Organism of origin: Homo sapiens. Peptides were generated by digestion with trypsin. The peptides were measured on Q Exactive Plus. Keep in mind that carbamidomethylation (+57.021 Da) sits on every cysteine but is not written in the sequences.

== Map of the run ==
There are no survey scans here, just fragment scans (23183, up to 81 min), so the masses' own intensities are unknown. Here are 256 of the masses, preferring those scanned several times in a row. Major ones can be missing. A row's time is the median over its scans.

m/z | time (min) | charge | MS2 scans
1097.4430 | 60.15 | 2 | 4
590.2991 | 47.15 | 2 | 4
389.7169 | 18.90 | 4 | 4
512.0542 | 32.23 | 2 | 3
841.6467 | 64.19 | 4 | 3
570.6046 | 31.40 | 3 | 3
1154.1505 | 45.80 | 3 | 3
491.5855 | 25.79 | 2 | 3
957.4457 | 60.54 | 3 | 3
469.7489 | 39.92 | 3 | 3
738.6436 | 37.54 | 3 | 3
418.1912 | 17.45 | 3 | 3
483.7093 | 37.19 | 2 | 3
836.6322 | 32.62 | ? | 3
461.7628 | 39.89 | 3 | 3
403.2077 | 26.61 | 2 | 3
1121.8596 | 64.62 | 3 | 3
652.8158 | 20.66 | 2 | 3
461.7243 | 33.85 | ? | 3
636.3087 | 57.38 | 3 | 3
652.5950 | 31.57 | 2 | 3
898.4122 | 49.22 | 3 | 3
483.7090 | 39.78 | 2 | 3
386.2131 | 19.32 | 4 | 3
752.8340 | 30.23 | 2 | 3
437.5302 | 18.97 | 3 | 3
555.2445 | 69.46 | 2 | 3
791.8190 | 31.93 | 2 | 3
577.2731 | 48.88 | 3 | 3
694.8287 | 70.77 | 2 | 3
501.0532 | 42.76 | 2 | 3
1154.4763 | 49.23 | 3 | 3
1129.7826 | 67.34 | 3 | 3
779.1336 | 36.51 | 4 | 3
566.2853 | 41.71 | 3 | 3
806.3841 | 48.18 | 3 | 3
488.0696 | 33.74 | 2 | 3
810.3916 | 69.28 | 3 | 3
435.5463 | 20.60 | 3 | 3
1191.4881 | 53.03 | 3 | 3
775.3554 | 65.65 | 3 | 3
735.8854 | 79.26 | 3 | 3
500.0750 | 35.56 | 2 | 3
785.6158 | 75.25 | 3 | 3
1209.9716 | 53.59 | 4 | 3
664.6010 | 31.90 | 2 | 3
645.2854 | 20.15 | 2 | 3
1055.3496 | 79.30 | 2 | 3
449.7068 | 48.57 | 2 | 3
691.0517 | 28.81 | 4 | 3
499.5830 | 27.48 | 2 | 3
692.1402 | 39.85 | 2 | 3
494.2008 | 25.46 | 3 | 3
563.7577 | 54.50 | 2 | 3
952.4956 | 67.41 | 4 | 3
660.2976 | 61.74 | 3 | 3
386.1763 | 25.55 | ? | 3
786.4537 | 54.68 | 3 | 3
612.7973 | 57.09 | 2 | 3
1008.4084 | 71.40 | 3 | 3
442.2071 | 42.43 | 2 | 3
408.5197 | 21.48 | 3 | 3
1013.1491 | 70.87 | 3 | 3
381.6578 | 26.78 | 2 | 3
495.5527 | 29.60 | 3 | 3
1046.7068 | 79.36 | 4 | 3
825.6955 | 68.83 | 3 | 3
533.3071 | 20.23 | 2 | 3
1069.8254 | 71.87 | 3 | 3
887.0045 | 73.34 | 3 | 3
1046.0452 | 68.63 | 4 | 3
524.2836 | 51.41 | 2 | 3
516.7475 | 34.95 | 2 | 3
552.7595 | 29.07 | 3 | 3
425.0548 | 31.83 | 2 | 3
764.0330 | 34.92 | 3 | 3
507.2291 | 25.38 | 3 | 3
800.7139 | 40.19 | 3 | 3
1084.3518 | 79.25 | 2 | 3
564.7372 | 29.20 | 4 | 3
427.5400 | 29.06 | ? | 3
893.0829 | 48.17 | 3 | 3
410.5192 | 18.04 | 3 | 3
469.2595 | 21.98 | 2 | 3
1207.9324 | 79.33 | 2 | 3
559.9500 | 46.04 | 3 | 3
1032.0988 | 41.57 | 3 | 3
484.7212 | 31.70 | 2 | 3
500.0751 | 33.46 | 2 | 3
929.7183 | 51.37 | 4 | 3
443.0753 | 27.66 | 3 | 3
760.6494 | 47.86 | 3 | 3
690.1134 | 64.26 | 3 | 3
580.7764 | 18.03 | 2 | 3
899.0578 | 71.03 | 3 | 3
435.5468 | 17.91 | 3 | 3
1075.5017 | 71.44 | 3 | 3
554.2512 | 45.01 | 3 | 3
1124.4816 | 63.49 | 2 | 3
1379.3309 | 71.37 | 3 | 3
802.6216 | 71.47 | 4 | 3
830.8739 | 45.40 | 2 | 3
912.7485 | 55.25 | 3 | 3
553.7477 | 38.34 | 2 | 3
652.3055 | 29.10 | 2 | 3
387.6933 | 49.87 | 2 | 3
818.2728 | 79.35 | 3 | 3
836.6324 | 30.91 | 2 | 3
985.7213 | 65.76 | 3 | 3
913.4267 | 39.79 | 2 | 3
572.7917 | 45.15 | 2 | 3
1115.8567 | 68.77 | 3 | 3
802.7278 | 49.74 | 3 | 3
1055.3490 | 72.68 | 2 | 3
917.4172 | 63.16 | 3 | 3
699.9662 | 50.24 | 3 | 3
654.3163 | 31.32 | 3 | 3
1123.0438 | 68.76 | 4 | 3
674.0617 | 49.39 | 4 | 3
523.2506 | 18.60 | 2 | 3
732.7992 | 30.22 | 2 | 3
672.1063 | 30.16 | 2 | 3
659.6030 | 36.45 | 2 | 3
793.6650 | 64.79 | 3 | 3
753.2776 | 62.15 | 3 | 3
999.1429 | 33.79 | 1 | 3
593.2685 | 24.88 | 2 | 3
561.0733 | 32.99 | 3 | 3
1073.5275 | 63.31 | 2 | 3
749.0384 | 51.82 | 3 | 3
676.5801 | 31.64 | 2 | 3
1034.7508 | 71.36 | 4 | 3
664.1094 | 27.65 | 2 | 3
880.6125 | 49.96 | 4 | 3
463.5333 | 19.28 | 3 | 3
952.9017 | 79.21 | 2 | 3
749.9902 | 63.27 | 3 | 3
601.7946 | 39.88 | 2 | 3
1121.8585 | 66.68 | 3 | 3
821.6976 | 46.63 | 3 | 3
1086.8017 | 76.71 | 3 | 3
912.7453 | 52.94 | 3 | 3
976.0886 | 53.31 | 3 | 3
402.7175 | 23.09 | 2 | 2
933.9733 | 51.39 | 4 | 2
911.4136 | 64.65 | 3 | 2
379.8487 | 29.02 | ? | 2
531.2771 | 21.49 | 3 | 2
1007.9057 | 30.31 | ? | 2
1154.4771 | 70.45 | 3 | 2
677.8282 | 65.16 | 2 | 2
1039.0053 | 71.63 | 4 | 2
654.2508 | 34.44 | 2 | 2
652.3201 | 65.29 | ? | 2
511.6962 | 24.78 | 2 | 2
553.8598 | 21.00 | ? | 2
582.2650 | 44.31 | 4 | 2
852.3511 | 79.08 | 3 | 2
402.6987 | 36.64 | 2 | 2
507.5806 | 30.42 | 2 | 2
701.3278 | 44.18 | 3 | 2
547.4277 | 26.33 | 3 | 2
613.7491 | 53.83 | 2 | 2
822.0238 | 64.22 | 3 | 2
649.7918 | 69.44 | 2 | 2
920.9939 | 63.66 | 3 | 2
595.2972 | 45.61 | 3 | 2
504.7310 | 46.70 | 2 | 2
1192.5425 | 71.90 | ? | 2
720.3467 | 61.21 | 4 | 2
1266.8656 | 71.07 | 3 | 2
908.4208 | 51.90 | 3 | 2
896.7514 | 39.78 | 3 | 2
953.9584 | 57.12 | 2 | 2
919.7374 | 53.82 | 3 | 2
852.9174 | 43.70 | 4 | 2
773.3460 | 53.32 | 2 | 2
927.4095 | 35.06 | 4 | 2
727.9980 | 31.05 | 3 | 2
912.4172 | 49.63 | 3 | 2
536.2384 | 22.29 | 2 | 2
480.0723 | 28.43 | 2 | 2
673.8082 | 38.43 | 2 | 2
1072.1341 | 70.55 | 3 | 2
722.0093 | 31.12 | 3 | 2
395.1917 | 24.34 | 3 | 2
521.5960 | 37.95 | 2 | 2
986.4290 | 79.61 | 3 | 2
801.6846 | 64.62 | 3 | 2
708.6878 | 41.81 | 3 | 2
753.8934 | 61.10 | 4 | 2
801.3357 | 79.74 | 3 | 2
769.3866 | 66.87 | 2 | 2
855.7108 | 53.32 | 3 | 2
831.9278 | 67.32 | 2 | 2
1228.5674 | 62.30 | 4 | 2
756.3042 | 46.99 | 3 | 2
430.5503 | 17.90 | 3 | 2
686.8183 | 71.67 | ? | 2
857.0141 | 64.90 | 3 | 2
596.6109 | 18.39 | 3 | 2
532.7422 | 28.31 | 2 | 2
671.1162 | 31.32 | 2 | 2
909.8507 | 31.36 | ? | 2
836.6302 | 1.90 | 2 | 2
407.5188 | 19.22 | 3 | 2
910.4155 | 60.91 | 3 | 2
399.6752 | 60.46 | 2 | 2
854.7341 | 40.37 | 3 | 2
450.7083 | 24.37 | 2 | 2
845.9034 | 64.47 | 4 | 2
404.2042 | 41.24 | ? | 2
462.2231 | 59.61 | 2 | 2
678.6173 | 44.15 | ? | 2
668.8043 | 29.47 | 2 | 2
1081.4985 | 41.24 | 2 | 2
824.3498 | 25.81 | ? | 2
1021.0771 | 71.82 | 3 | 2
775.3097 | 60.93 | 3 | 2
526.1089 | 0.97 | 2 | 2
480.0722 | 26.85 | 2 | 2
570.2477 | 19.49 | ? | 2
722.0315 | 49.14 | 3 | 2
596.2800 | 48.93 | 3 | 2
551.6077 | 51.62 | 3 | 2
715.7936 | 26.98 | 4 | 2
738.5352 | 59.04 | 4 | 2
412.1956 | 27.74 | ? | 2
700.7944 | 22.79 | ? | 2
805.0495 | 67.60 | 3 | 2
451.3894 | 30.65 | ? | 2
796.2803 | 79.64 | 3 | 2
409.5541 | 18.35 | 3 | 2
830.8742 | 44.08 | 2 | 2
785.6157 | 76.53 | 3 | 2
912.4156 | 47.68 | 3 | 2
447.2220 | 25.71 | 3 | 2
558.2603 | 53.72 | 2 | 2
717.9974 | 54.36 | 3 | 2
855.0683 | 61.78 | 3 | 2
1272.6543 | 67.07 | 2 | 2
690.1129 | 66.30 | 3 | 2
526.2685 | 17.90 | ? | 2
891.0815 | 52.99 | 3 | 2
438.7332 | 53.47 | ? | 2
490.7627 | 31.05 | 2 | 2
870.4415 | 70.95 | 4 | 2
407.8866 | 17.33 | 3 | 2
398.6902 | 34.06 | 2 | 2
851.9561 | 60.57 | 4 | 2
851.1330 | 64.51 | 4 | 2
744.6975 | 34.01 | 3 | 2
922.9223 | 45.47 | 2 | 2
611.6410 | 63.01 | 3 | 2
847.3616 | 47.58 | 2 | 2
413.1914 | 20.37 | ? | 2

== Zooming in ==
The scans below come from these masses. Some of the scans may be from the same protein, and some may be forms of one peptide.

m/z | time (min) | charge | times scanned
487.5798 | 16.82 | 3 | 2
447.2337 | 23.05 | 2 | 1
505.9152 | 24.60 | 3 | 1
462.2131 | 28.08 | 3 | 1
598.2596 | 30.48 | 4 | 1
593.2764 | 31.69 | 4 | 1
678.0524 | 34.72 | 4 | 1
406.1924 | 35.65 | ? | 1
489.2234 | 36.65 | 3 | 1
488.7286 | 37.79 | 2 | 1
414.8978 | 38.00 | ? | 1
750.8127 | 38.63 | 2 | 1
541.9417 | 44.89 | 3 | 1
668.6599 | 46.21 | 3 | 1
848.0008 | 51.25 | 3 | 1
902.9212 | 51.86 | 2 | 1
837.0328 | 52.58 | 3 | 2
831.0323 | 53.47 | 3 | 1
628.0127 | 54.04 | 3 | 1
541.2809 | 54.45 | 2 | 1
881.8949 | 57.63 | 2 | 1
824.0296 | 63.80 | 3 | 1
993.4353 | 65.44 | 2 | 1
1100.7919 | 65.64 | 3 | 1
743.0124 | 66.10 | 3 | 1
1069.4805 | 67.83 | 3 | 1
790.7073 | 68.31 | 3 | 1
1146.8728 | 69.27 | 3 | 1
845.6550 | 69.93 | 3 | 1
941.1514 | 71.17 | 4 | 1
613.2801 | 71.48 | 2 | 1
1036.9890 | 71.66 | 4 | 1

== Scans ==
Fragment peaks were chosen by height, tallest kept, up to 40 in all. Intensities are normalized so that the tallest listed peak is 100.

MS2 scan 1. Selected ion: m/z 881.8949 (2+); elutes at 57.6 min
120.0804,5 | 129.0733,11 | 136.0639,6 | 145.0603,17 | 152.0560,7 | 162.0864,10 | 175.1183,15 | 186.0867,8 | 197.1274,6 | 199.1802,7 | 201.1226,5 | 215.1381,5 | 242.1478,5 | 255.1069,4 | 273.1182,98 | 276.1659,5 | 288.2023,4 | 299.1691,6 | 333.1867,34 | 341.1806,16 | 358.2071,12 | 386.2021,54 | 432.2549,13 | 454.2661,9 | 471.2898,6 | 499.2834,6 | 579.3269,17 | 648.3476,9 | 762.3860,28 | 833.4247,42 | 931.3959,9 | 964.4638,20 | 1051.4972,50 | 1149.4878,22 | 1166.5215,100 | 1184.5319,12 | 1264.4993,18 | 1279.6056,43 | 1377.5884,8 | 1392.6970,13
Ions assigned:
  175.1183 y1 +R
  276.1659 y2 +T
  333.1867 y3 +G
  432.2549 y4 +V
  579.3269 y5 +F
  931.3959 y8 +ANS[Phospho]
  1264.4993 y11 +DSM
  1377.5884 y12 +I
  145.0603 b2 +SG
  273.1182 b3 +Q
  386.2021 b4 +L
  499.2834 b5 +I
  648.3476 y6-H3PO4
  762.3860 y7-H3PO4
  833.4247 y8-H3PO4
  964.4638 y9-H3PO4
  1051.4972 y10-H3PO4
  1166.5215 y11-H3PO4
  1279.6056 y12-H3PO4
  1392.6970 y13-H3PO4
  255.1069 b3-H2O
  358.2071 a4
  471.2898 a5
  186.0867 int GQ
  242.1478 int QL
  299.1691 int GQL
  120.0804 F immonium
Possible identities:
  SGQLIDSMANS[Phospho]FVGTR, 99%

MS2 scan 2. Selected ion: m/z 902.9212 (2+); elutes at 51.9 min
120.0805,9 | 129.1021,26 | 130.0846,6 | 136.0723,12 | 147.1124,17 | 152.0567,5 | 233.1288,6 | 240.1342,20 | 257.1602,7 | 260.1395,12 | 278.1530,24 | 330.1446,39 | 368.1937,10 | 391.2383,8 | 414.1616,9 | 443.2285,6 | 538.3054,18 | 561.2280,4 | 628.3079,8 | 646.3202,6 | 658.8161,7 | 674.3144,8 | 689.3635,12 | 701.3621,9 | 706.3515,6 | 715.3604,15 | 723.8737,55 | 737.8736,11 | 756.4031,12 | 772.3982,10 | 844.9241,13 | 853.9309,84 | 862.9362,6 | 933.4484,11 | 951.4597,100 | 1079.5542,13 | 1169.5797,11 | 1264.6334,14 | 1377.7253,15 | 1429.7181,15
Ions assigned:
  147.1124 y1 +K
  278.1530 y2 +M
  391.2383 y3 +L
  538.3054 y4 +F
  951.4597 y9
  1079.5542 y10 +K
  1264.6334 y12 +GQ
  1377.7253 y13 +L
  689.3635 y13²⁺
  129.1021 y1-H2O
  130.0846 y1-NH3
  933.4484 y9-H2O
  723.8737 y14-H3PO4²⁺
  772.3982 y15-H3PO4²⁺
  330.1446 b3-H3PO4
  443.2285 b4-H3PO4
  628.3079 b6-H3PO4
  756.4031 b7-H3PO4
  658.8161 b13-H3PO4²⁺
  1429.7181 b14-H3PO4
  715.3604 b14-H3PO4²⁺
  233.1288 a2
  853.9309 precursor-H3PO4²⁺
  257.1602 int QK
  414.1616 int PGGSD
  561.2280 int PGGSDF
  120.0805 F immonium
Possible identities:
  YPS[Phospho]LGQKPGGSDFLMK, 99%

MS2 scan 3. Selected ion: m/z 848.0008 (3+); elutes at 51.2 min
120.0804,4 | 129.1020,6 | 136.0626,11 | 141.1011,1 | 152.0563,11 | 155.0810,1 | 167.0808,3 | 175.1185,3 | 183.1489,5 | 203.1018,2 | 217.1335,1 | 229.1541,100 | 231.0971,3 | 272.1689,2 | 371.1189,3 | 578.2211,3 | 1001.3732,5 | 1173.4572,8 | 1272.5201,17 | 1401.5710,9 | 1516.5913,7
Ions assigned:
  229.1541 y2 +PI
  1001.3732 b8
  1173.4572 b10 +TA
  1272.5201 b11 +V
  1401.5710 b12 +E
  1516.5913 b13 +D
  578.2211 b10-H2O²⁺
  120.0804 F immonium
Possible identities:
  SCFHSHMNTAVEDAS[Phospho]DDESIPI, 55%
  SCFHSHMNTAVEDASDDES[Phospho]IPI, 35%
These differ only in where the modification sits.

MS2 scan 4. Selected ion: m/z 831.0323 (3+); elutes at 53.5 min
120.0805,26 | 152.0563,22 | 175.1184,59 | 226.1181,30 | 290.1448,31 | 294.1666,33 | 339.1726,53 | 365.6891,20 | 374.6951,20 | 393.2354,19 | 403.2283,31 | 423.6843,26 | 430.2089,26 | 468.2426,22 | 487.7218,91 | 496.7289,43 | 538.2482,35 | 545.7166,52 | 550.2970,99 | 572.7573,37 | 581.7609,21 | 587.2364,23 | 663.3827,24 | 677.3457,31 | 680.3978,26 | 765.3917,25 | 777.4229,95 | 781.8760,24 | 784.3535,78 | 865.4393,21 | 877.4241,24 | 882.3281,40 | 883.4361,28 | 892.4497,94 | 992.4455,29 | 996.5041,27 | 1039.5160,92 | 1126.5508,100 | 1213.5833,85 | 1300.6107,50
Ions assigned:
  175.1184 y1 +R
  290.1448 y2 +D
  403.2283 y3 +I
  550.2970 y4 +F
  663.3827 y5 +L
  777.4229 y6 +N
  892.4497 y7 +D
  1039.5160 y8 +F
  1126.5508 y9 +S
  1213.5833 y10 +S
  1300.6107 y11 +S
  294.1666 b2 +HR
  393.2354 b3 +V
  423.6843 b7²⁺
  545.7166 b9²⁺ +ED
  677.3457 b6-H3PO4
  339.1726 b6-H3PO4²⁺
  374.6951 b7-H3PO4²⁺
  877.4241 b8-H3PO4
  992.4455 b9-H3PO4
  496.7289 b9-H3PO4²⁺
  587.2364 b10-H2O²⁺
  120.0805 F immonium
Possible identities:
  HRVSS[Phospho]QAEDTSSSFDNLFIDR, 55%
  HRVS[Phospho]SQAEDTSSSFDNLFIDR, 45%
These differ only in where the modification sits.

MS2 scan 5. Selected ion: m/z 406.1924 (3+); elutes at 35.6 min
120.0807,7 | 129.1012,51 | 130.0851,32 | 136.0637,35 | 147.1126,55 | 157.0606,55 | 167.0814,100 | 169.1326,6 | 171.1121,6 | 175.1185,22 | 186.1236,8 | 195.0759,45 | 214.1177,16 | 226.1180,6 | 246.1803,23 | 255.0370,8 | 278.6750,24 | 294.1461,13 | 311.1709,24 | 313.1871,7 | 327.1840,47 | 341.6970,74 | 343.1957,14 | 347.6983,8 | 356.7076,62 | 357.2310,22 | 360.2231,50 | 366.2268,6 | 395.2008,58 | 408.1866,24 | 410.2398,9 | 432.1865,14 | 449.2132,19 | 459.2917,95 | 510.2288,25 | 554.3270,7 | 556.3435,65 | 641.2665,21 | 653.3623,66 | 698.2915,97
Ions assigned:
  147.1126 y1 +K
  294.1461 y2 +M[Oxidation]
  129.1012 b2²⁺ +KK
  556.3435 b5 +DAL
  278.6750 b5²⁺
  343.1957 b6²⁺ +E
  130.0851 y1-NH3
Possible identities:
  KKDALES[Phospho]AM[Oxidation]K, 99%

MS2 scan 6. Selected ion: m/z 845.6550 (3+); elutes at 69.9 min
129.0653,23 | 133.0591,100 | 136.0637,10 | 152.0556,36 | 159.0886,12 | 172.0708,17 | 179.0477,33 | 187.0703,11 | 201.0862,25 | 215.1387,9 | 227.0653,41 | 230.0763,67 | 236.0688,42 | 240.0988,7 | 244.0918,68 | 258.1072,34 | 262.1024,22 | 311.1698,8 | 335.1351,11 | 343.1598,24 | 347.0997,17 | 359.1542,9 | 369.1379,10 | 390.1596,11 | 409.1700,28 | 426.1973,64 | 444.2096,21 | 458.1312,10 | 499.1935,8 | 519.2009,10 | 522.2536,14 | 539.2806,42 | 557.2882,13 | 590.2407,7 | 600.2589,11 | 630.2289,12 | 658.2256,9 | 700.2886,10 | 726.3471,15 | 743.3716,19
Ions assigned:
  133.0591 y1 +N
  262.1024 y2 +E
  390.1596 y4 +GA
  519.2009 y5 +E
  590.2407 y6 +A
  230.0763 b2 +DN
  343.1598 b3 +L
  444.2096 b4 +T
  557.2882 b5 +L
  743.3716 b6 +W
  244.0918 y2-H2O
  426.1973 b4-H2O
  539.2806 b5-H2O
  726.3471 b6-NH3
  129.0653 int AG
  187.0703 int GE
  201.0862 int AE
  215.1387 int LT
  240.0988 int AGE-H2O
  258.1072 int AGE
  347.0997 int CDA
Possible identities:
  DNLTLWTSDS[Phospho]AGEECDAAEGAEN, 50%
  DNLTLWTS[Phospho]DSAGEECDAAEGAEN, 30%
  DNLTLWT[Phospho]SDSAGEECDAAEGAEN, 10%
These differ only in where the modification sits.

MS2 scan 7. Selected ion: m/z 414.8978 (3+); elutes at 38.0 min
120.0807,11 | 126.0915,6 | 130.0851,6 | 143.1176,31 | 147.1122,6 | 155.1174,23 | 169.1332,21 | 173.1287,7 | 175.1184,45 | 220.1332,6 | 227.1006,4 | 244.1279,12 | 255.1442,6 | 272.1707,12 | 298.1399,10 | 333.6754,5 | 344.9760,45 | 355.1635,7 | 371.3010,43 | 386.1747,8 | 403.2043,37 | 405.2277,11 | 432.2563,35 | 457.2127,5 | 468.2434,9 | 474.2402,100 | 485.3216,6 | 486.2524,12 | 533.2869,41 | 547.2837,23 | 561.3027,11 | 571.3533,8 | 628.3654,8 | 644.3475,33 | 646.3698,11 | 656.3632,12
Ions assigned:
  175.1184 y1 +R
  403.2043 y3 +NN
  474.2402 y4 +A
  644.3475 y6 +GI
  244.1279 b2 +KD
  486.2524 b4 +EI
  656.3632 b6 +LG
  386.1747 y3-NH3
  457.2127 y4-NH3
  227.1006 b2-NH3
  355.1635 b3-H2O
  468.2434 b4-H2O
  628.3654 a6
Possible identities:
  KDEILGIANNR, 99%

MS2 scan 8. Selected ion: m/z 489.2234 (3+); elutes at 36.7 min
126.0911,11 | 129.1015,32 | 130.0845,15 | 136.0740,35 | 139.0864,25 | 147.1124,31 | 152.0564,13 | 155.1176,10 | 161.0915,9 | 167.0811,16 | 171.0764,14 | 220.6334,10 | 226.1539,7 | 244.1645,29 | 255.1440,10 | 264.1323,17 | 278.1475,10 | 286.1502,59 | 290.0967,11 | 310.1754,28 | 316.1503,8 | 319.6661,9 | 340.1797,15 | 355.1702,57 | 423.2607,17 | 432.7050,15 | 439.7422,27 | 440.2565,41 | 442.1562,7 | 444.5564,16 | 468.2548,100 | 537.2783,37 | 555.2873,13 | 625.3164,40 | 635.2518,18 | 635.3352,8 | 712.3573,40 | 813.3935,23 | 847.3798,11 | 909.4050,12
Ions assigned:
  147.1124 y1 +K
  310.1754 y2 +Y
  423.2607 y3 +L
  625.3164 y5 +SD
  712.3573 y6 +S
  813.3935 y7 +T
  286.1502 b2 +RE
  129.1015 y1-H2O
  130.0845 y1-NH3
  355.1702 b3-H3PO4
  468.2548 b4-H3PO4
  555.2873 b5-H3PO4
  635.2518 b5-H2O
  278.1475 b5-H3PO4²⁺
  290.0967 int SSD
  316.1503 int SDL
  136.0740 Y immonium
Possible identities:
  RES[Phospho]LSTSSDLYK, 99%

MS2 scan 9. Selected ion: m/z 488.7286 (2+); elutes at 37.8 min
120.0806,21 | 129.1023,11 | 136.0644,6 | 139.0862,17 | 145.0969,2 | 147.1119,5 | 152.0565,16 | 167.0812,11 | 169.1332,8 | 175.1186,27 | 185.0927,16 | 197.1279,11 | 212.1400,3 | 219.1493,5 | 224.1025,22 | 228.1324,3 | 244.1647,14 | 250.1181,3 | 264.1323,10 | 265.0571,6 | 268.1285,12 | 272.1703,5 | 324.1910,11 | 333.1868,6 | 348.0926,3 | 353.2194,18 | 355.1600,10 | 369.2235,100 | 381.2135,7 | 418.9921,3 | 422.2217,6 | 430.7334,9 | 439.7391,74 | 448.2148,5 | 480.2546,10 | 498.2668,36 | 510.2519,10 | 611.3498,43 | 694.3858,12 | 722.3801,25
Ions assigned:
  175.1186 y1 +R
  272.1703 y2 +P
  369.2235 y3 +P
  498.2668 y4 +E
  611.3498 y5 +L
  265.0571 b2 +S[Phospho]P
  480.2546 y4-H2O
  694.3858 y6-H2O
  167.0812 b2-H3PO4
  268.1285 b3-H3PO4
  348.0926 b3-H2O
  381.2135 b4-H3PO4
  510.2519 b5-H3PO4
  439.7391 precursor-H3PO4²⁺
Possible identities:
  S[Phospho]PTLEPPR, 95%

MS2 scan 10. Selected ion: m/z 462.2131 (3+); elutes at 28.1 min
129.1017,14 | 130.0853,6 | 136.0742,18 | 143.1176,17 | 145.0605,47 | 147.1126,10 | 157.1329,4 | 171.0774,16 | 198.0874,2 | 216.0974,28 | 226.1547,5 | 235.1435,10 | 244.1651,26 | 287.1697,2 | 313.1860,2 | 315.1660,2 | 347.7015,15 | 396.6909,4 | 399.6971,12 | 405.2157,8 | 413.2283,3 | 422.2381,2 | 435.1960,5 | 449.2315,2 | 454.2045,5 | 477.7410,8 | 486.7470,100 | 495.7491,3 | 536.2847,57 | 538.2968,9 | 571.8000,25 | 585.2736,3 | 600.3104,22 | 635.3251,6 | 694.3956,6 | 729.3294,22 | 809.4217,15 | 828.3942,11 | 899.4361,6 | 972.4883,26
Ions assigned:
  147.1126 y1 +K
  244.1651 y2 +P
  396.6909 y7²⁺
  454.2045 y8²⁺ +D
  585.2736 y10²⁺ +VY
  145.0605 b2 +SG
  216.0974 b3 +A
  315.1660 b4 +V
  129.1017 y1-H2O
  130.0853 y1-NH3
  226.1547 y2-H2O
  313.1860 y3-H3PO4
  538.2968 y6-H3PO4
  694.3956 y7-H3PO4
  347.7015 y7-H3PO4²⁺
  809.4217 y8-H3PO4
  405.2157 y8-H3PO4²⁺
  972.4883 y9-H3PO4
  486.7470 y9-H3PO4²⁺
  536.2847 y10-H3PO4²⁺
  571.8000 y11-H3PO4²⁺
  600.3104 y12-H3PO4²⁺
  198.0874 b3-H2O
  828.3942 b8-H2O
  287.1697 a4
  435.1960 int YDR
  136.0742 Y immonium
Possible identities:
  SGAVYDRPGAS[Phospho]PK, 99%

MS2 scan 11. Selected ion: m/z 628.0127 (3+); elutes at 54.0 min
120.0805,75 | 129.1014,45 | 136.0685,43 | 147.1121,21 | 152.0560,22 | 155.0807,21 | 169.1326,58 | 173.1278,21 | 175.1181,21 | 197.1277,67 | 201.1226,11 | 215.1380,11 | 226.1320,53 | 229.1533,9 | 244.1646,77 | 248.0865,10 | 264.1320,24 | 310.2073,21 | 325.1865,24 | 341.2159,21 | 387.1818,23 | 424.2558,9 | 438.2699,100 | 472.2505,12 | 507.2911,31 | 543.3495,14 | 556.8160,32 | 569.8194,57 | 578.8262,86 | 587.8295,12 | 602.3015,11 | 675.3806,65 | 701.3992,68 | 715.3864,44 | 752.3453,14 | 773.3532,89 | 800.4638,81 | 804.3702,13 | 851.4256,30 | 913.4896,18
Ions assigned:
  147.1121 y1 +K
  244.1646 y2 +P
  341.2159 y3 +P
  438.2699 y4 +P
  773.3532 y7 +PAS[Phospho]
  387.1818 y7²⁺
  701.3992 b7
  800.4638 b8 +V
  129.1014 y1-H2O
  507.2911 y5-H3PO4
  675.3806 y7-H3PO4
  155.0807 int PG
  169.1326 int VP-CO
  173.1278 int TV-CO
  197.1277 int VP
  201.1226 int TV
  325.1865 int PGAV
  120.0805 F immonium
Possible identities:
  KTVFPGAVPVLPAS[Phospho]PPPK, 90%

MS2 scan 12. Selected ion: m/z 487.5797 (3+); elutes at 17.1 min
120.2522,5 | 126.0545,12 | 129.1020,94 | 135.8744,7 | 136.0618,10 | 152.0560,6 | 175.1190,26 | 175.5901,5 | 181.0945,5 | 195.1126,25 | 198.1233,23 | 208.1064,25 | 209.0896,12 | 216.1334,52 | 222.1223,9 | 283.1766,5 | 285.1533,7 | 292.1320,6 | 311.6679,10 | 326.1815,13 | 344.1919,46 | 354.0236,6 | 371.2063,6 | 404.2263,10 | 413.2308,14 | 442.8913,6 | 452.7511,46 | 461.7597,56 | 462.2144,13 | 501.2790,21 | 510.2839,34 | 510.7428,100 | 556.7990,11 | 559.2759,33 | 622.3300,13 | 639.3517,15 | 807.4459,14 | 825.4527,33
Ions assigned:
  175.1190 y1 +R
  462.2144 y8²⁺
  510.7428 y9²⁺ +P
  559.2759 y10²⁺ +P
  216.1334 b2 +SK
  344.1919 b3 +Q
  825.4527 y8-H3PO4
  413.2308 y8-H3PO4²⁺
  461.7597 y9-H3PO4²⁺
  510.2839 y10-H3PO4²⁺
  198.1233 b2-H2O
  326.1815 b3-H2O
  195.1126 int PP
Possible identities:
  SKQPPPASS[Phospho]PTKR, 55%
  SKQPPPAS[Phospho]SPTKR, 30%
  SKQPPPASSPT[Phospho]KR, 5%
These differ only in where the modification sits.

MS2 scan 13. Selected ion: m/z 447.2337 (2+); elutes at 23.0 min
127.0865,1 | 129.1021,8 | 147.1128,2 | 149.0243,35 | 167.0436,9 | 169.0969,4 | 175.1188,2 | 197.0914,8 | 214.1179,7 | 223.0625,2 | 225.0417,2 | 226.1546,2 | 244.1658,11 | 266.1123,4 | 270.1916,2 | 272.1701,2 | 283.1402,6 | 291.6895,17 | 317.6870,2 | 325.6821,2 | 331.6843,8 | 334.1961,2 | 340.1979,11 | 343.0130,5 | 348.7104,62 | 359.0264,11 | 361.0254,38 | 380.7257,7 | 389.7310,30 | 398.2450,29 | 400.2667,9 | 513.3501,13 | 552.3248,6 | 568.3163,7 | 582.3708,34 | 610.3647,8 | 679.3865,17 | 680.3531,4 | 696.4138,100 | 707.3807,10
Ions assigned:
  147.1128 y1 +K
  244.1658 y2 +P
  400.2667 y3 +R
  513.3501 y4 +L
  680.3531 y5 +S[Phospho]
  214.1179 b2 +VN
  129.1021 y1-H2O
  226.1546 y2-H2O
  582.3708 y5-H3PO4
  291.6895 y5-H3PO4²⁺
  696.4138 y6-H3PO4
  348.7104 y6-H3PO4²⁺
  197.0914 b2-NH3
  283.1402 b3-H3PO4
  552.3248 b5-H3PO4
  398.2450 precursor-H3PO4²⁺
  270.1916 int LR
Possible identities:
  VNS[Phospho]LRPK, 99%

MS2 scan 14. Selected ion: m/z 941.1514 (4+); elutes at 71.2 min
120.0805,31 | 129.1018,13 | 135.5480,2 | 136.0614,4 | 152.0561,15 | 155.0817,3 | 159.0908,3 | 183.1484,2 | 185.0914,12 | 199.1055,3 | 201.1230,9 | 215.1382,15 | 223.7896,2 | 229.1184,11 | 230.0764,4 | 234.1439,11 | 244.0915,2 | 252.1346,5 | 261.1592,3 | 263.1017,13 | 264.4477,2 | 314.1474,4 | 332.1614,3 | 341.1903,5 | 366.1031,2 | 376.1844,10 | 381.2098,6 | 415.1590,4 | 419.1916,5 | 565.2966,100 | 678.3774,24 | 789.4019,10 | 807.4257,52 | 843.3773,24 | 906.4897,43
Ions assigned:
  234.1439 y2 +SK
  381.2098 y3 +F
  565.2966 y5 +PS
  678.3774 y6 +I
  807.4257 y7 +E
  906.4897 y8 +V
  229.1184 b2 +VE
  129.1018 y1-H2O
  789.4019 y7-H2O
  201.1230 a2
  185.0914 int PS
  230.0764 int ND
  244.0915 int AGD
  261.1592 int LF
  263.1017 int FD
  314.1474 int PSF-H2O
  332.1614 int PSF
  376.1844 int DLF
  415.1590 int NDNA
  419.1916 int PSFS
  120.0805 F immonium
Possible identities:
  VEKDYNDLFDGDDMS[Phospho]NAGDFLNDNAVEIPSFSK, 50%
  VEKDY[Phospho]NDLFDGDDMSNAGDFLNDNAVEIPSFSK, 5%
These differ only in where the modification sits.

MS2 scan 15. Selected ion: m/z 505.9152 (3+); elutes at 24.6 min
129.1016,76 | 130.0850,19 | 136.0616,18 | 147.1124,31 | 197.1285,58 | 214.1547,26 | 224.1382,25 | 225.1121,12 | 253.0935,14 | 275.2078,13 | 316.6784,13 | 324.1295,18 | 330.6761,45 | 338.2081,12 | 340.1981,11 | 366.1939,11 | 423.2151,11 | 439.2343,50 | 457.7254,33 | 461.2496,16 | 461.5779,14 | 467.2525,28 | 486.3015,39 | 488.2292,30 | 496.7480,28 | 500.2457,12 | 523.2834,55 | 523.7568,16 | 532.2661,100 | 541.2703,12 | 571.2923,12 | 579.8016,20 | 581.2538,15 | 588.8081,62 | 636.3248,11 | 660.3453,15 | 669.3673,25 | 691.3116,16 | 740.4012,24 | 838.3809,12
Ions assigned:
  147.1124 y1 +K
  275.2078 y2 +K
  486.3015 y4 +PN
  838.3809 y7 +ANS[Phospho]
  488.2292 y8²⁺ +H
  581.2538 y10²⁺ +AD
  129.1016 y1-H2O
  130.0850 y1-NH3
  669.3673 y6-H3PO4
  740.4012 y7-H3PO4
  439.2343 y8-H3PO4²⁺
  496.7480 y9-H3PO4²⁺
  532.2661 y10-H3PO4²⁺
  588.8081 y11-H3PO4²⁺
  224.1382 b2-H2O
  338.2081 b3-NH3
  523.2834 b5-H2O
  660.3453 b6-H2O
  330.6761 b6-H2O²⁺
  366.1939 b7-H2O²⁺
  423.2151 b8-H2O²⁺
  636.3248 b12-H3PO4²⁺
  214.1547 a2
  500.2457 precursor-NH3³⁺
  253.0935 int DH
  324.1295 int ADH
  340.1981 int PNK
Possible identities:
  QLLADHANS[Phospho]PNKK, 99%

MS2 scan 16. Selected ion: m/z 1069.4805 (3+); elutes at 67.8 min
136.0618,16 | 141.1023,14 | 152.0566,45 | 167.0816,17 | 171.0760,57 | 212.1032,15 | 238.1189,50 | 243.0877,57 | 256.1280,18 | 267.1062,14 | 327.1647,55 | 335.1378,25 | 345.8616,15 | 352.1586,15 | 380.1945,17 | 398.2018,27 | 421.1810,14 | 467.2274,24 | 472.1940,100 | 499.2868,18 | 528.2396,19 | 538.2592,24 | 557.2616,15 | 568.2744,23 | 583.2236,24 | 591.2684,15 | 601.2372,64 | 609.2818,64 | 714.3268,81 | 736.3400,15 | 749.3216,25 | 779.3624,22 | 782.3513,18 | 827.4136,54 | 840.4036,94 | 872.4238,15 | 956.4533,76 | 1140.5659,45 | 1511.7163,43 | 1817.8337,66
Ions assigned:
  335.1378 y3 +CGV
  472.1940 y4 +H
  601.2372 y5 +E
  714.3268 y6 +L
  827.4136 y7 +L
  956.4533 y8 +E
  1140.5659 y10 +AL
  1511.7163 y15
  840.4036 y17²⁺ +PA
  583.2236 y5-H2O
  171.0760 b2-H3PO4
  568.2744 b7-H3PO4
  238.1189 int APS-H2O
  256.1280 int APS
  267.1062 int EH
  327.1647 int APSA
  380.1945 int LEH
  398.2018 int PSAAA
Possible identities:
  S[Phospho]TAPSAAASASASAAASSPAGGGAEALELLEHCGV, 35%
  STAPS[Phospho]AAASASASAAASSPAGGGAEALELLEHCGV, 20%
  ST[Phospho]APSAAASASASAAASSPAGGGAEALELLEHCGV, 15%
  STAPSAAAS[Phospho]ASASAAASSPAGGGAEALELLEHCGV, 10%
These differ only in where the modification sits.

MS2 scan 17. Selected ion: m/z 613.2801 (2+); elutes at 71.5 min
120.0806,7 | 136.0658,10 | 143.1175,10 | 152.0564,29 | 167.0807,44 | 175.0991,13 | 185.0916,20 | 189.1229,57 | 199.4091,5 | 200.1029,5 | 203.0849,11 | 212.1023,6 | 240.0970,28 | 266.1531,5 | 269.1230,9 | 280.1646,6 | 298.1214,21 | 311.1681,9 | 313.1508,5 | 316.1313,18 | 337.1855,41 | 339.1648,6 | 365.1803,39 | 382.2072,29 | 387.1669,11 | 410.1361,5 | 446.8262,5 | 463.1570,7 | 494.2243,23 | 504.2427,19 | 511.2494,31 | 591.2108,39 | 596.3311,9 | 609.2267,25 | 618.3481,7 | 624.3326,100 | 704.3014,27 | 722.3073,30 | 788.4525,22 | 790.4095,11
Ions assigned:
  189.1229 y2 +AV
  504.2427 y5 +PSM
  200.1029 b2 +QA
  609.2267 b5 +S[Phospho]IE
  722.3073 b6 +L
  269.1230 b3-H3PO4
  382.2072 b4-H3PO4
  463.1570 b4-NH3
  511.2494 b5-H3PO4
  591.2108 b5-H2O
  624.3326 b6-H3PO4
  704.3014 b6-H2O
  167.0807 int PS-H2O
  185.0916 int PS
  203.0849 int MA
  298.1214 int PSM-H2O
  316.1313 int PSM
  387.1669 int PSMA
Possible identities:
  QAS[Phospho]IELPSMAV, 99%

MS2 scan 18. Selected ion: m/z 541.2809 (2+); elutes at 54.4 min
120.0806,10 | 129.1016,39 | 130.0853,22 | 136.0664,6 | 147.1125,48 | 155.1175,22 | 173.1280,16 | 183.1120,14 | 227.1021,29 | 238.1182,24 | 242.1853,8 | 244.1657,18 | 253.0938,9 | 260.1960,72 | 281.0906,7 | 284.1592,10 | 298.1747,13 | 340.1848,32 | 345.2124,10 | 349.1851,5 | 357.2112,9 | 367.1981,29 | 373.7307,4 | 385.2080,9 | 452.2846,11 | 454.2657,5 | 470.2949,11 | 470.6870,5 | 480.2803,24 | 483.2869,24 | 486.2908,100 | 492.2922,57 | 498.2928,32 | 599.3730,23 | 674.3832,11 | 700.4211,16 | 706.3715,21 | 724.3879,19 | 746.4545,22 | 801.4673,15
Ions assigned:
  147.1125 y1 +K
  260.1960 y2 +L
  486.2908 y4 +PE
  599.3730 y5 +I
  700.4211 y6 +T
  801.4673 y7 +T
  281.0906 b2 +S[Phospho]L
  129.1016 y1-H2O
  130.0853 y1-NH3
  242.1853 y2-H2O
  183.1120 b2-H3PO4
  284.1592 b3-H3PO4
  385.2080 b4-H3PO4
  498.2928 b5-H3PO4
  724.3879 b7-H3PO4
  253.0938 a2
  492.2922 precursor-H3PO4²⁺
  227.1021 int PE
  340.1848 int IPE
Possible identities:
  S[Phospho]LTTIPELK, 99%

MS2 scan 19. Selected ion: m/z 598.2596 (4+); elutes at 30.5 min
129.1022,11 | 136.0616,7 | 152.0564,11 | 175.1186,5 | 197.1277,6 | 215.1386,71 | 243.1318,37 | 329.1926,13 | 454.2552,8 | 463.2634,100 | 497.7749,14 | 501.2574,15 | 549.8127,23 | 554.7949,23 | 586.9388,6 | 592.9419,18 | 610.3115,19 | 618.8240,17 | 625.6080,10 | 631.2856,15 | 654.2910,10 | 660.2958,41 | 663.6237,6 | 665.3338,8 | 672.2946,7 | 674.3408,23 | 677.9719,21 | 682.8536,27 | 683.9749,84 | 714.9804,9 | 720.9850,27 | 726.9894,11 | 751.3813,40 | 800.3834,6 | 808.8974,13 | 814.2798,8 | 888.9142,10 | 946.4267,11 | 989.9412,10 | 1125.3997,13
Ions assigned:
  175.1186 y1 +R
  329.1926 y3 +PG
  463.2634 y8²⁺
  800.3834 y13²⁺
  625.6080 y15³⁺ +CD
  243.1318 b2 +LE
  454.2552 y8-H2O²⁺
  497.7749 y9-H3PO4²⁺
  554.7949 y10-H3PO4²⁺
  618.8240 y11-H3PO4²⁺
  682.8536 y12-H3PO4²⁺
  751.3813 y13-H3PO4²⁺
  808.8974 y14-H3PO4²⁺
  888.9142 y15-H3PO4²⁺
  946.4267 y16-H3PO4²⁺
  989.9412 y17-H3PO4²⁺
  215.1386 a2
Possible identities:
  LEASDCDHQQNS[Phospho]PTLERPGR, 98%

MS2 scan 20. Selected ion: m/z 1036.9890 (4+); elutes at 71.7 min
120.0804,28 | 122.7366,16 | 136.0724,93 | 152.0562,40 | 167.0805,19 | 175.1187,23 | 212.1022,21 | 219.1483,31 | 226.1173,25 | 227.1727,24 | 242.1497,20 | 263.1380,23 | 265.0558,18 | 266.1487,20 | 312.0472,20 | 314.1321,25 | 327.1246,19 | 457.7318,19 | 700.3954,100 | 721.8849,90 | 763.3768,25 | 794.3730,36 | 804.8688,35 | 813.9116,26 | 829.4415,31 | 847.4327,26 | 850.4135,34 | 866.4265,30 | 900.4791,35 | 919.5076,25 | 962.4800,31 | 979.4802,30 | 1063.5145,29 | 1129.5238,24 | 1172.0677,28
Ions assigned: no assignments
Possible identities: unassigned

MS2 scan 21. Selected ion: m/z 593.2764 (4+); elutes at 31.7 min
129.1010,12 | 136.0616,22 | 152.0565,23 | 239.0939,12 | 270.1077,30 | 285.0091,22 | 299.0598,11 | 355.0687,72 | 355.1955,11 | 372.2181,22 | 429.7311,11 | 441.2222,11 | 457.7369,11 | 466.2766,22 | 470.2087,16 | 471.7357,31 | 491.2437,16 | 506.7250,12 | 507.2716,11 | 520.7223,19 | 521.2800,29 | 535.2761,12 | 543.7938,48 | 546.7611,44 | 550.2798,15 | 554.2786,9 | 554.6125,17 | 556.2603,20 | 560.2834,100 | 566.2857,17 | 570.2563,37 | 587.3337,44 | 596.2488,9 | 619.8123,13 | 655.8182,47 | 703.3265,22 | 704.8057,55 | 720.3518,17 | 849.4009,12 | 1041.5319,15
Ions assigned:
  491.2437 y4
  720.3518 y6 +QT
  520.7223 b8²⁺
  570.2563 b9²⁺ +V
  704.8057 b12²⁺ +PGD
  470.2087 b12³⁺
  129.1010 y1-H2O
  703.3265 y6-NH3
  471.7357 b8-H3PO4²⁺
  1041.5319 b9-H3PO4
  655.8182 b12-H3PO4²⁺
  270.1077 int PGD
Possible identities:
  SNRHS[Phospho]IQHVPGDIEQTSQEK, 45%
  S[Phospho]NRHSIQHVPGDIEQTSQEK, 45%
These differ only in where the modification sits.

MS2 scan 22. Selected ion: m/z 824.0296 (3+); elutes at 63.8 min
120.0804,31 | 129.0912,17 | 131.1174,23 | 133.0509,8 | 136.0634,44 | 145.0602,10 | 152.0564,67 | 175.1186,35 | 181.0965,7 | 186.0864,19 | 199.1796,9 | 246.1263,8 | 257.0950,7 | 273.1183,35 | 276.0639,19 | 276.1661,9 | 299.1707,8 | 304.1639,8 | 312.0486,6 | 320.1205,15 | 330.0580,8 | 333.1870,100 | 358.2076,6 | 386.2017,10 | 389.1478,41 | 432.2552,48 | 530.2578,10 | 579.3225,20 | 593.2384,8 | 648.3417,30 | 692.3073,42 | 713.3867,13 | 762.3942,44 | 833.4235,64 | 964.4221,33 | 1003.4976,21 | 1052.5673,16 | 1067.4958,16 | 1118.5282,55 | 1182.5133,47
Compared with scan 1, this peptide measures about 707.29 Da heavier. The peaks in common include scan 1's y1, y2, y3, y4 and y5.
Ions assigned:
  175.1186 y1 +R
  276.1661 y2 +T
  333.1870 y3 +G
  432.2552 y4 +V
  579.3225 y5 +F
  389.1478 b3 +LCD
  593.2384 b5 +FG
  692.3073 b6 +V
  964.4221 b9 +SGQ
  648.3417 y6-H3PO4
  762.3942 y7-H3PO4
  833.4235 y8-H3PO4
  1067.4958 y10-H3PO4
  1182.5133 y11-H3PO4
  246.1263 a2
  145.0602 int SG
  186.0864 int GQ
  273.1183 int SGQ
  276.0639 int CD
  299.1707 int GQL
  304.1639 int FGV
  386.2017 int SGQL
  120.0804 F immonium
Possible identities:
  LCDFGVSGQLIDSM[Oxidation]ANS[Phospho]FVGTR, 99%

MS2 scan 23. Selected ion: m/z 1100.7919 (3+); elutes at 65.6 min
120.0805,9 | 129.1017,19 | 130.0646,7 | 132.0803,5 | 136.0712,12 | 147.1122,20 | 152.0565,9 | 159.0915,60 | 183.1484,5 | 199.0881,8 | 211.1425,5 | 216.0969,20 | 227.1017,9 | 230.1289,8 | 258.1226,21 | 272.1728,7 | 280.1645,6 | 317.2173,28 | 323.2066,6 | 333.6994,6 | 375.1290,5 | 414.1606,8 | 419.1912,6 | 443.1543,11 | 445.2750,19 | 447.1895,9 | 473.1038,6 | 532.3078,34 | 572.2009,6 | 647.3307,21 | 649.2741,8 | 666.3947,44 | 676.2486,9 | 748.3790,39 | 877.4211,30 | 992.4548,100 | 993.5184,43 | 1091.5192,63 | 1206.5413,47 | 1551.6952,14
Ions assigned:
  147.1122 y1 +K
  317.2173 y3 +GL
  445.2750 y5 +GA
  532.3078 y6 +S
  647.3307 y7 +D
  748.3790 y8 +T
  877.4211 y9 +E
  992.4548 y10 +D
  1091.5192 y11 +V
  1206.5413 y12 +D
  258.1226 b2 +WA
  649.2741 b5 +YNN
  129.1017 y1-H2O
  230.1289 a2
  216.0969 int SQ
  120.0805 F immonium
  159.0915 W immonium
Possible identities:
  WAYNNSDGGTAWISQES[Phospho]FDVDETDSGAGLK, 35%
  WAYNNSDGGTAWIS[Phospho]QESFDVDETDSGAGLK, 20%
  WAYNNS[Phospho]DGGTAWISQESFDVDETDSGAGLK, 15%
  WAYNNSDGGT[Phospho]AWISQESFDVDETDSGAGLK, 10%
These differ only in where the modification sits.

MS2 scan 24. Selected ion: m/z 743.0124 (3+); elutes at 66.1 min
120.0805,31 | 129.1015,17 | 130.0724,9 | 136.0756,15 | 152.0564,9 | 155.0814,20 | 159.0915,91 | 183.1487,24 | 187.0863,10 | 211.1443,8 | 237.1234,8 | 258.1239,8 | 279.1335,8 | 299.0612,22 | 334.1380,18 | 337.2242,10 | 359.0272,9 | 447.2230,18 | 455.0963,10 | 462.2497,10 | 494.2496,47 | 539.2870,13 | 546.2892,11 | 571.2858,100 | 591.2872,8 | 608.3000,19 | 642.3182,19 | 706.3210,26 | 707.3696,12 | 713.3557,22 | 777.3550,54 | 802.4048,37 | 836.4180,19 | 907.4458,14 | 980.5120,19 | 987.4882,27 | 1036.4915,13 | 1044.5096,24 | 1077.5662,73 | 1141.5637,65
Ions assigned:
  591.2872 y5
  706.3210 y6 +D
  777.3550 y7 +A
  987.4882 y9 +PL
  494.2496 y9²⁺
  1044.5096 y10 +G
  1141.5637 y11 +P
  571.2858 y11²⁺
  130.0724 y2-NH3²⁺
  642.3182 y6-CH4SO
  713.3557 y7-CH4SO
  462.2497 y9-CH4SO²⁺
  980.5120 y10-CH4SO
  1077.5662 y11-CH4SO
  539.2870 y11-CH4SO²⁺
  334.1380 b3-H3PO4
  447.2230 b4-H3PO4
  546.2892 b5-H3PO4
  802.4048 b8-H3PO4
  155.0814 int PG
  183.1487 int PL-CO
  211.1443 int PL
  258.1239 int AW
  136.0756 Y immonium
  159.0915 W immonium
Possible identities:
  T[Phospho]YSLVGQAWPGPLADM[Oxidation]APTR, 50%
  TYS[Phospho]LVGQAWPGPLADM[Oxidation]APTR, 45%
These differ only in where the modification sits.

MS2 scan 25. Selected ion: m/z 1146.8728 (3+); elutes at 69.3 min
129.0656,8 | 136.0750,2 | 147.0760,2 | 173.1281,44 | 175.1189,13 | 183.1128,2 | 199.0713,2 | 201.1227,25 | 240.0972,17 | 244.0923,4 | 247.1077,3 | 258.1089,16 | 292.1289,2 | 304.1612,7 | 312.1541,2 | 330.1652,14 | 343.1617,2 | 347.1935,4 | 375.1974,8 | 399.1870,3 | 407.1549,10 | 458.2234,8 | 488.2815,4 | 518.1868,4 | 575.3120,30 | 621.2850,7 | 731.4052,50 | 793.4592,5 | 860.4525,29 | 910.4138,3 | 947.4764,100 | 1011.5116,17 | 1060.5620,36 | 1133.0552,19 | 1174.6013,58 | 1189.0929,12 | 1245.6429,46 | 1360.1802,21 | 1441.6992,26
Ions assigned:
  175.1189 y1 +R
  304.1612 y2 +E
  375.1974 y3 +A
  488.2815 y4 +L
  575.3120 y5 +S
  731.4052 y7 +GV
  860.4525 y8 +E
  947.4764 y9 +S
  1060.5620 y10 +L
  1174.6013 y11 +N
  1245.6429 y12 +A
  201.1227 b2 +SL
  330.1652 b3 +E
  458.2234 b4 +Q
  621.2850 b5 +Y
  1011.5116 y20-H3PO4²⁺
  1133.0552 y23-H3PO4²⁺
  183.1128 b2-H2O
  312.1541 b3-H2O
  173.1281 a2
  129.0656 int GA
  240.0972 int EQ-H2O
  244.0923 int DQ
  258.1089 int EQ
  292.1289 int QY
  343.1617 int DQV
  407.1549 int QYD
  136.0750 Y immonium
Possible identities:
  SLEQYDQVLDGAHGAS[Phospho]LTDLANLSEGVSLAER, 55%
  SLEQYDQVLDGAHGASLT[Phospho]DLANLSEGVSLAER, 40%
These differ only in where the modification sits.

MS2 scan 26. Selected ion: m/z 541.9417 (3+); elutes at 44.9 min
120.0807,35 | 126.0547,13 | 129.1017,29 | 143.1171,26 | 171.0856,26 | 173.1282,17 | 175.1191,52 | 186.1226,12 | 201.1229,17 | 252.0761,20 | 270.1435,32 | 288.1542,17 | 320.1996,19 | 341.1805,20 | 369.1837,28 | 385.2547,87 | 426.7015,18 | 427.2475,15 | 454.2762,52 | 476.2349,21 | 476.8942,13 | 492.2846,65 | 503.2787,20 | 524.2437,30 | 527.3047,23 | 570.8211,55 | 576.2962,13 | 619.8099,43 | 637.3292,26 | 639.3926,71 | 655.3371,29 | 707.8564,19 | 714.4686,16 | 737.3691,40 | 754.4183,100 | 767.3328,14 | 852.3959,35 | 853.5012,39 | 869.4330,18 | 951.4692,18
Ions assigned: no assignments
Possible identities: unidentified

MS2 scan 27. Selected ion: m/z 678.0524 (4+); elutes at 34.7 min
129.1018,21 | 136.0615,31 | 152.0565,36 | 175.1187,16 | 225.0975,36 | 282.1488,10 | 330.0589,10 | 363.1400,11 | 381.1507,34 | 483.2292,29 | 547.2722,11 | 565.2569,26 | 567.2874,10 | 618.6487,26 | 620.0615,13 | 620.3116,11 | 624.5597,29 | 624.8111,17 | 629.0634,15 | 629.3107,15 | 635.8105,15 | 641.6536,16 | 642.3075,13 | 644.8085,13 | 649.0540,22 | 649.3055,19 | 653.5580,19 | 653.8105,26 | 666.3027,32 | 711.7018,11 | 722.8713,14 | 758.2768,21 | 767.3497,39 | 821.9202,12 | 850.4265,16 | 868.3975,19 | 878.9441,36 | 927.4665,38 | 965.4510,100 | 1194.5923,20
Ions assigned:
  175.1187 y1 +R
  565.2569 y5
  666.3027 y6 +T
  767.3497 y7 +T
  868.3975 y8 +T
  965.4510 y9 +P
  483.2292 y9²⁺
  547.2722 y10²⁺ +K
  1194.5923 y11 +T
  722.8713 y13²⁺ +HL
  821.9202 y15²⁺ +PT
  850.4265 y16²⁺ +G
  567.2874 y16³⁺
  878.9441 y17²⁺ +G
  927.4665 y18²⁺ +P
  618.6487 y18³⁺
  225.0975 b2 +HS
  381.1507 b4-H3PO4
  653.5580 precursor-H3PO4⁴⁺
  653.8105 precursor-H3PO4⁴⁺ 13C
Possible identities:
  HSSS[Phospho]PLS[Phospho]PGGPTHLTKPTTTSSSER, 75%
  HSS[Phospho]SPLS[Phospho]PGGPTHLTKPTTTSSSER, 20%
These differ only in where the modification sits.

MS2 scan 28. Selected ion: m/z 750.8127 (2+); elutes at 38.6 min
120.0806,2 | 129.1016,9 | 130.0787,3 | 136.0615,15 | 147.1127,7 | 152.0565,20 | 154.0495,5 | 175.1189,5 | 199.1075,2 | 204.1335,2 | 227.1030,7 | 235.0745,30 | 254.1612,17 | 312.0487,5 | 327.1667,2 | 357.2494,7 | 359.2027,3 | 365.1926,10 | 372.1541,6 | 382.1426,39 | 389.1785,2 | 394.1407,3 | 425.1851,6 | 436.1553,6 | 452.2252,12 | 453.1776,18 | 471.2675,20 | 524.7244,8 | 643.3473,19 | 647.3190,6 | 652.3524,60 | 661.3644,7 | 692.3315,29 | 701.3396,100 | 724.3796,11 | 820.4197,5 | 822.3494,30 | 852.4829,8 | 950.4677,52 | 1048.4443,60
Ions assigned:
  175.1189 y1 +R
  471.2675 y5
  822.3494 y8 +PSS[Phospho]
  1048.4443 y10 +PE
  524.7244 y10²⁺
  235.0745 b2 +SM[Oxidation]
  382.1426 b3 +F
  453.1776 b4 +A
  724.3796 y8-H3PO4
  950.4677 y10-H3PO4
  389.1785 b4-CH4SO
  425.1851 a4
  199.1075 int PE-CO
  227.1030 int PE
  120.0806 F immonium
Possible identities:
  SM[Oxidation]FAPEPSS[Phospho]PGAAR, 70%
  SM[Oxidation]FAPEPS[Phospho]SPGAAR, 15%
These differ only in where the modification sits.

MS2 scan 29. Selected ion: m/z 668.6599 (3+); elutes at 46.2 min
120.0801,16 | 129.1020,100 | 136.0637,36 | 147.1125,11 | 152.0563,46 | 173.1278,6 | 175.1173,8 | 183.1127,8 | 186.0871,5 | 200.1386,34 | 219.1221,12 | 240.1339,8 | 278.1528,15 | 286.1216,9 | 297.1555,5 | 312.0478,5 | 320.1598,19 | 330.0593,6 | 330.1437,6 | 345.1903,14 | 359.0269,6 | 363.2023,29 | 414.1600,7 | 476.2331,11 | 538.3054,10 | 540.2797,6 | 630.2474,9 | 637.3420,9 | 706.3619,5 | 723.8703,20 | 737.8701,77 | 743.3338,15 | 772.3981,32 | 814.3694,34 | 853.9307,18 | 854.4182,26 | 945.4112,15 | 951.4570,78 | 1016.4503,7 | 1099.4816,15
Against scan 2, this peptide measures about 199.13 Da heavier. Recurring here: that scan's y1, y2, y4 and y9.
Ions assigned:
  147.1125 y1 +K
  278.1528 y2 +M
  538.3054 y4 +FL
  951.4570 y9
  476.2331 y9²⁺
  540.2797 y10²⁺ +K
  200.1386 b2 +AK
  363.2023 b3 +Y
  129.1020 y1-H2O
  723.8703 y14-H3PO4²⁺
  772.3981 y15-H3PO4²⁺
  853.9307 y16-H3PO4²⁺
  183.1127 b2-NH3
  345.1903 b3-H2O
  186.0871 int GQ
  414.1600 int PGGSD
  120.0801 F immonium
Possible identities:
  AKYPS[Phospho]LGQKPGGSDFLMK, 99%

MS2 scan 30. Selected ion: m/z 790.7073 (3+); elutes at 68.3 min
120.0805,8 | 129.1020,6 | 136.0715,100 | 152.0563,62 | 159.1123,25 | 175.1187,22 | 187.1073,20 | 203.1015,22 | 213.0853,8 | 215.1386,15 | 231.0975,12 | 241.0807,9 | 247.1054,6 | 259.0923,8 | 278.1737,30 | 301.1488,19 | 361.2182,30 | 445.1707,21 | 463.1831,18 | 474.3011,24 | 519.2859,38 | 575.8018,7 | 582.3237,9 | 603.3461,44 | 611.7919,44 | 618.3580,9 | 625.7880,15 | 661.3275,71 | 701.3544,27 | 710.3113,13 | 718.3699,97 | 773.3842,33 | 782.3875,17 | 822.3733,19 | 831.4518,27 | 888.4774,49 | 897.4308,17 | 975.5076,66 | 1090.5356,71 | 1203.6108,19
Ions assigned:
  175.1187 y1 +R
  361.2182 y3 +SV
  474.3011 y4 +L
  603.3461 y5 +E
  718.3699 y6 +D
  831.4518 y7 +L
  888.4774 y8 +G
  975.5076 y9 +S
  1090.5356 y10 +D
  1203.6108 y11 +L
  187.1073 b2 +SV
  301.1488 b3 +N
  582.3237 b6-H3PO4
  159.1123 a2
  215.1386 int LT
  231.0975 int EE-CO
  241.0807 int EE-H2O
  259.0923 int EE
Possible identities:
  SVNVS[Phospho]LTQEELDSGLDELSVR, 80%
  SVNVSLT[Phospho]QEELDSGLDELSVR, 20%
These differ only in where the modification sits.

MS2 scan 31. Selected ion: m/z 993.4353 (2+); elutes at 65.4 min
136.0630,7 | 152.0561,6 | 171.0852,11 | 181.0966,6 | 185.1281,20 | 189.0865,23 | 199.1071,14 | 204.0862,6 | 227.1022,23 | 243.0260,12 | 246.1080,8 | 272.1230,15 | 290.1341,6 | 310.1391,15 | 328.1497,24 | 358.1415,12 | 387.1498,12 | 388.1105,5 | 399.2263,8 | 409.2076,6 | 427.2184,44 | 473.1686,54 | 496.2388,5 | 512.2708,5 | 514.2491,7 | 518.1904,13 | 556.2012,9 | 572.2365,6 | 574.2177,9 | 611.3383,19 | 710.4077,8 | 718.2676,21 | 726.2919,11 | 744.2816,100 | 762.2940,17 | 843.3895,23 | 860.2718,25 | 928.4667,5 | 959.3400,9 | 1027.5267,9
Ions assigned:
  388.1105 y3 +TS[Phospho]T
  860.2718 y7
  959.3400 y8 +V
  185.1281 b2 +LA
  611.3383 b6
  710.4077 b7 +V
  1027.5267 b10 +STE
  189.0865 y2-H3PO4
  290.1341 y3-H3PO4
  762.2940 y7-H3PO4
  310.1391 int PTE-H2O
  328.1497 int PTE
  358.1415 int PEM
  427.2184 int VPTE
  473.1686 int PEMD
  514.2491 int PTEVS
  574.2177 int PEMDT
Possible identities:
  LAVPTEVSTEVPEMDTS[Phospho]T, 50%
  LAVPTEVSTEVPEMDTST[Phospho], 25%
  LAVPTEVSTEVPEMDT[Phospho]ST, 15%
These differ only in where the modification sits.

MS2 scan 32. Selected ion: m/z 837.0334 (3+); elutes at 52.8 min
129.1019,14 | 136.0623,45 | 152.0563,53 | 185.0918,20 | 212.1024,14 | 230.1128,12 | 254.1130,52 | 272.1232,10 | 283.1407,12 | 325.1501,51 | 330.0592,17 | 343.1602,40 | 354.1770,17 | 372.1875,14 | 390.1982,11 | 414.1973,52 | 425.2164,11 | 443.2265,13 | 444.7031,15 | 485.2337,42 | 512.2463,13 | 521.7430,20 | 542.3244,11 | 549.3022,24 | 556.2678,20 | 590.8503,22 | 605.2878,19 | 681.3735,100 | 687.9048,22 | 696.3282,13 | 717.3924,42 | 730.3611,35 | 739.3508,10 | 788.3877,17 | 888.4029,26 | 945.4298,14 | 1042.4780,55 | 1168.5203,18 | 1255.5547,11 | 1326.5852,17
Ions assigned:
  390.1982 y4
  605.2878 y7 +GSA
  888.4029 y10 +PGE
  444.7031 y10²⁺
  945.4298 y11 +G
  1042.4780 y12 +P
  521.7430 y12²⁺
  185.0918 b2 +[Acetyl]-AA
  272.1232 b3 +S
  343.1602 b4 +A
  414.1973 b5 +A
  485.2337 b6 +A
  556.2678 b7 +A
  129.1019 y1-H2O
  372.1875 y4-H2O
  443.2265 y5-H2O
  1168.5203 y14-H3PO4
  1255.5547 y15-H3PO4
  1326.5852 y16-H3PO4
  254.1130 b3-H2O
  325.1501 b4-H2O
  696.3282 b9-H2O
  212.1024 int GPG
  230.1128 int ASA
Possible identities:
  [Acetyl]-AASAAAASAAAASAASGS[Phospho]PGPGEGSAGGEK, 70%
  [Acetyl]-AASAAAASAAAASAAS[Phospho]GSPGPGEGSAGGEK, 10%
  [Acetyl]-AASAAAASAAAAS[Phospho]AASGSPGPGEGSAGGEK, 5%
These differ only in where the modification sits.

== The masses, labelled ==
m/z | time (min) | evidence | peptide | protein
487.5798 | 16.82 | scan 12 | SKQPPPASS[Phospho]PTKR (site uncertain) | CRYBG1
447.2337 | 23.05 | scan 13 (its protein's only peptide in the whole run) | VNS[Phospho]LRPK | GPKOW (rests on one peptide)
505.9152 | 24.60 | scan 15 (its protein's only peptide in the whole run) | QLLADHANS[Phospho]PNKK | HADHA (rests on one peptide)
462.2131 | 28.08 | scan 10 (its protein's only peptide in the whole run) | SGAVYDRPGAS[Phospho]PK | NUP160 (rests on one peptide)
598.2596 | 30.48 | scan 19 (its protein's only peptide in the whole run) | LEASDCDHQQNS[Phospho]PTLERPGR | NMNAT1 (rests on one peptide)
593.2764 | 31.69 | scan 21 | SNRHS[Phospho]IQHVPGDIEQTSQEK (site uncertain) | RAPGEF6
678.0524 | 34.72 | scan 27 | HSSS[Phospho]PLS[Phospho]PGGPTHLTKPTTTSSSER (site uncertain) | NCOR2
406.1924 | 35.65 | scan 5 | KKDALES[Phospho]AM[Oxidation]K | SEC16A
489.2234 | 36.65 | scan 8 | RES[Phospho]LSTSSDLYK | PUM2
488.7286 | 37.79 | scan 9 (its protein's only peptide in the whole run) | S[Phospho]PTLEPPR | SMG5 (rests on one peptide)
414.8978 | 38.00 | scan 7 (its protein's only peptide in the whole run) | KDEILGIANNR | FERMT3 (rests on one peptide)
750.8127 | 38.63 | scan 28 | SM[Oxidation]FAPEPSS[Phospho]PGAAR (site uncertain) | GTPBP1
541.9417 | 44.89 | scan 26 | unknown | -
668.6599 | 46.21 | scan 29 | AKYPS[Phospho]LGQKPGGSDFLMK | ENSA
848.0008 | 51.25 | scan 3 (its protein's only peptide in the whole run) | SCFHSHMNTAVEDAS[Phospho]DDESIPI (site uncertain) | ZZZ3 (rests on one peptide)
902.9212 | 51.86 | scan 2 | YPS[Phospho]LGQKPGGSDFLMK | ENSA
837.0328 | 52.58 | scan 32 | [Acetyl]-AASAAAASAAAASAASGS[Phospho]PGPGEGSAGGEK (site uncertain) | TRIM28
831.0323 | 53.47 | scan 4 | HRVSS[Phospho]QAEDTSSSFDNLFIDR (site uncertain) | POLR2M
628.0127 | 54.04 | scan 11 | KTVFPGAVPVLPAS[Phospho]PPPK | EPS15L1
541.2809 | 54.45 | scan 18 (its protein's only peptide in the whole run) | S[Phospho]LTTIPELK | FERMT3 (rests on one peptide)
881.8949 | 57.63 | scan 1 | SGQLIDSMANS[Phospho]FVGTR | MAP2K2 (or a close relative)
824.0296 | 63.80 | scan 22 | LCDFGVSGQLIDSM[Oxidation]ANS[Phospho]FVGTR | MAP2K2 (or a close relative)
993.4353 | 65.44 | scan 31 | LAVPTEVSTEVPEMDTS[Phospho]T (site uncertain) | ZNF593
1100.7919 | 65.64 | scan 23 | WAYNNSDGGTAWISQES[Phospho]FDVDETDSGAGLK (site uncertain) | DFFA
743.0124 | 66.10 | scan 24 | T[Phospho]YSLVGQAWPGPLADM[Oxidation]APTR (site uncertain) | LAT2
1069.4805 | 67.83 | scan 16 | S[Phospho]TAPSAAASASASAAASSPAGGGAEALELLEHCGV (only a guess) | TRIM28, if the peptide is right
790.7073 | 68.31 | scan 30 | SVNVS[Phospho]LTQEELDSGLDELSVR (site uncertain) | PALM2AKAP2
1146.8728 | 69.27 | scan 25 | SLEQYDQVLDGAHGAS[Phospho]LTDLANLSEGVSLAER (site uncertain) | EPS15L1
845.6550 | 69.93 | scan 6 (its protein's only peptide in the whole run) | DNLTLWTSDS[Phospho]AGEECDAAEGAEN (site uncertain) | YWHAQ (rests on one peptide)
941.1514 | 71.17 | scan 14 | VEKDYNDLFDGDDMS[Phospho]NAGDFLNDNAVEIPSFSK (uncertain) | WDHD1, if the peptide is right
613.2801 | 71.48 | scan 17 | QAS[Phospho]IELPSMAV | LSP1
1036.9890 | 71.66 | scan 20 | unknown | -

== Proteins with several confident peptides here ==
- Scans 1 and 22: 2 peptides of Dual specificity mitogen-activated protein kinase kinase 2 (MAP2K2, P36507). These scans cover residues 210-231 of its 400 residues. Each could also come from a close relative.
- Scans 2 and 29: 2 peptides of Alpha-endosulfine (ENSA, O43768). These scans cover residues 39-56 of its 121 residues.
- Scans 7 and 18: 2 peptides of Fermitin family homolog 3 (FERMT3, Q86UX7). These scans cover residues 345-353 and 567-577 of its 667 residues.
- Scans 11 and 25: 2 peptides of Epidermal growth factor receptor substrate 15-like 1 (EPS15L1, Q9UBC2). These scans cover residues 216-233 and 560-591 of its 864 residues.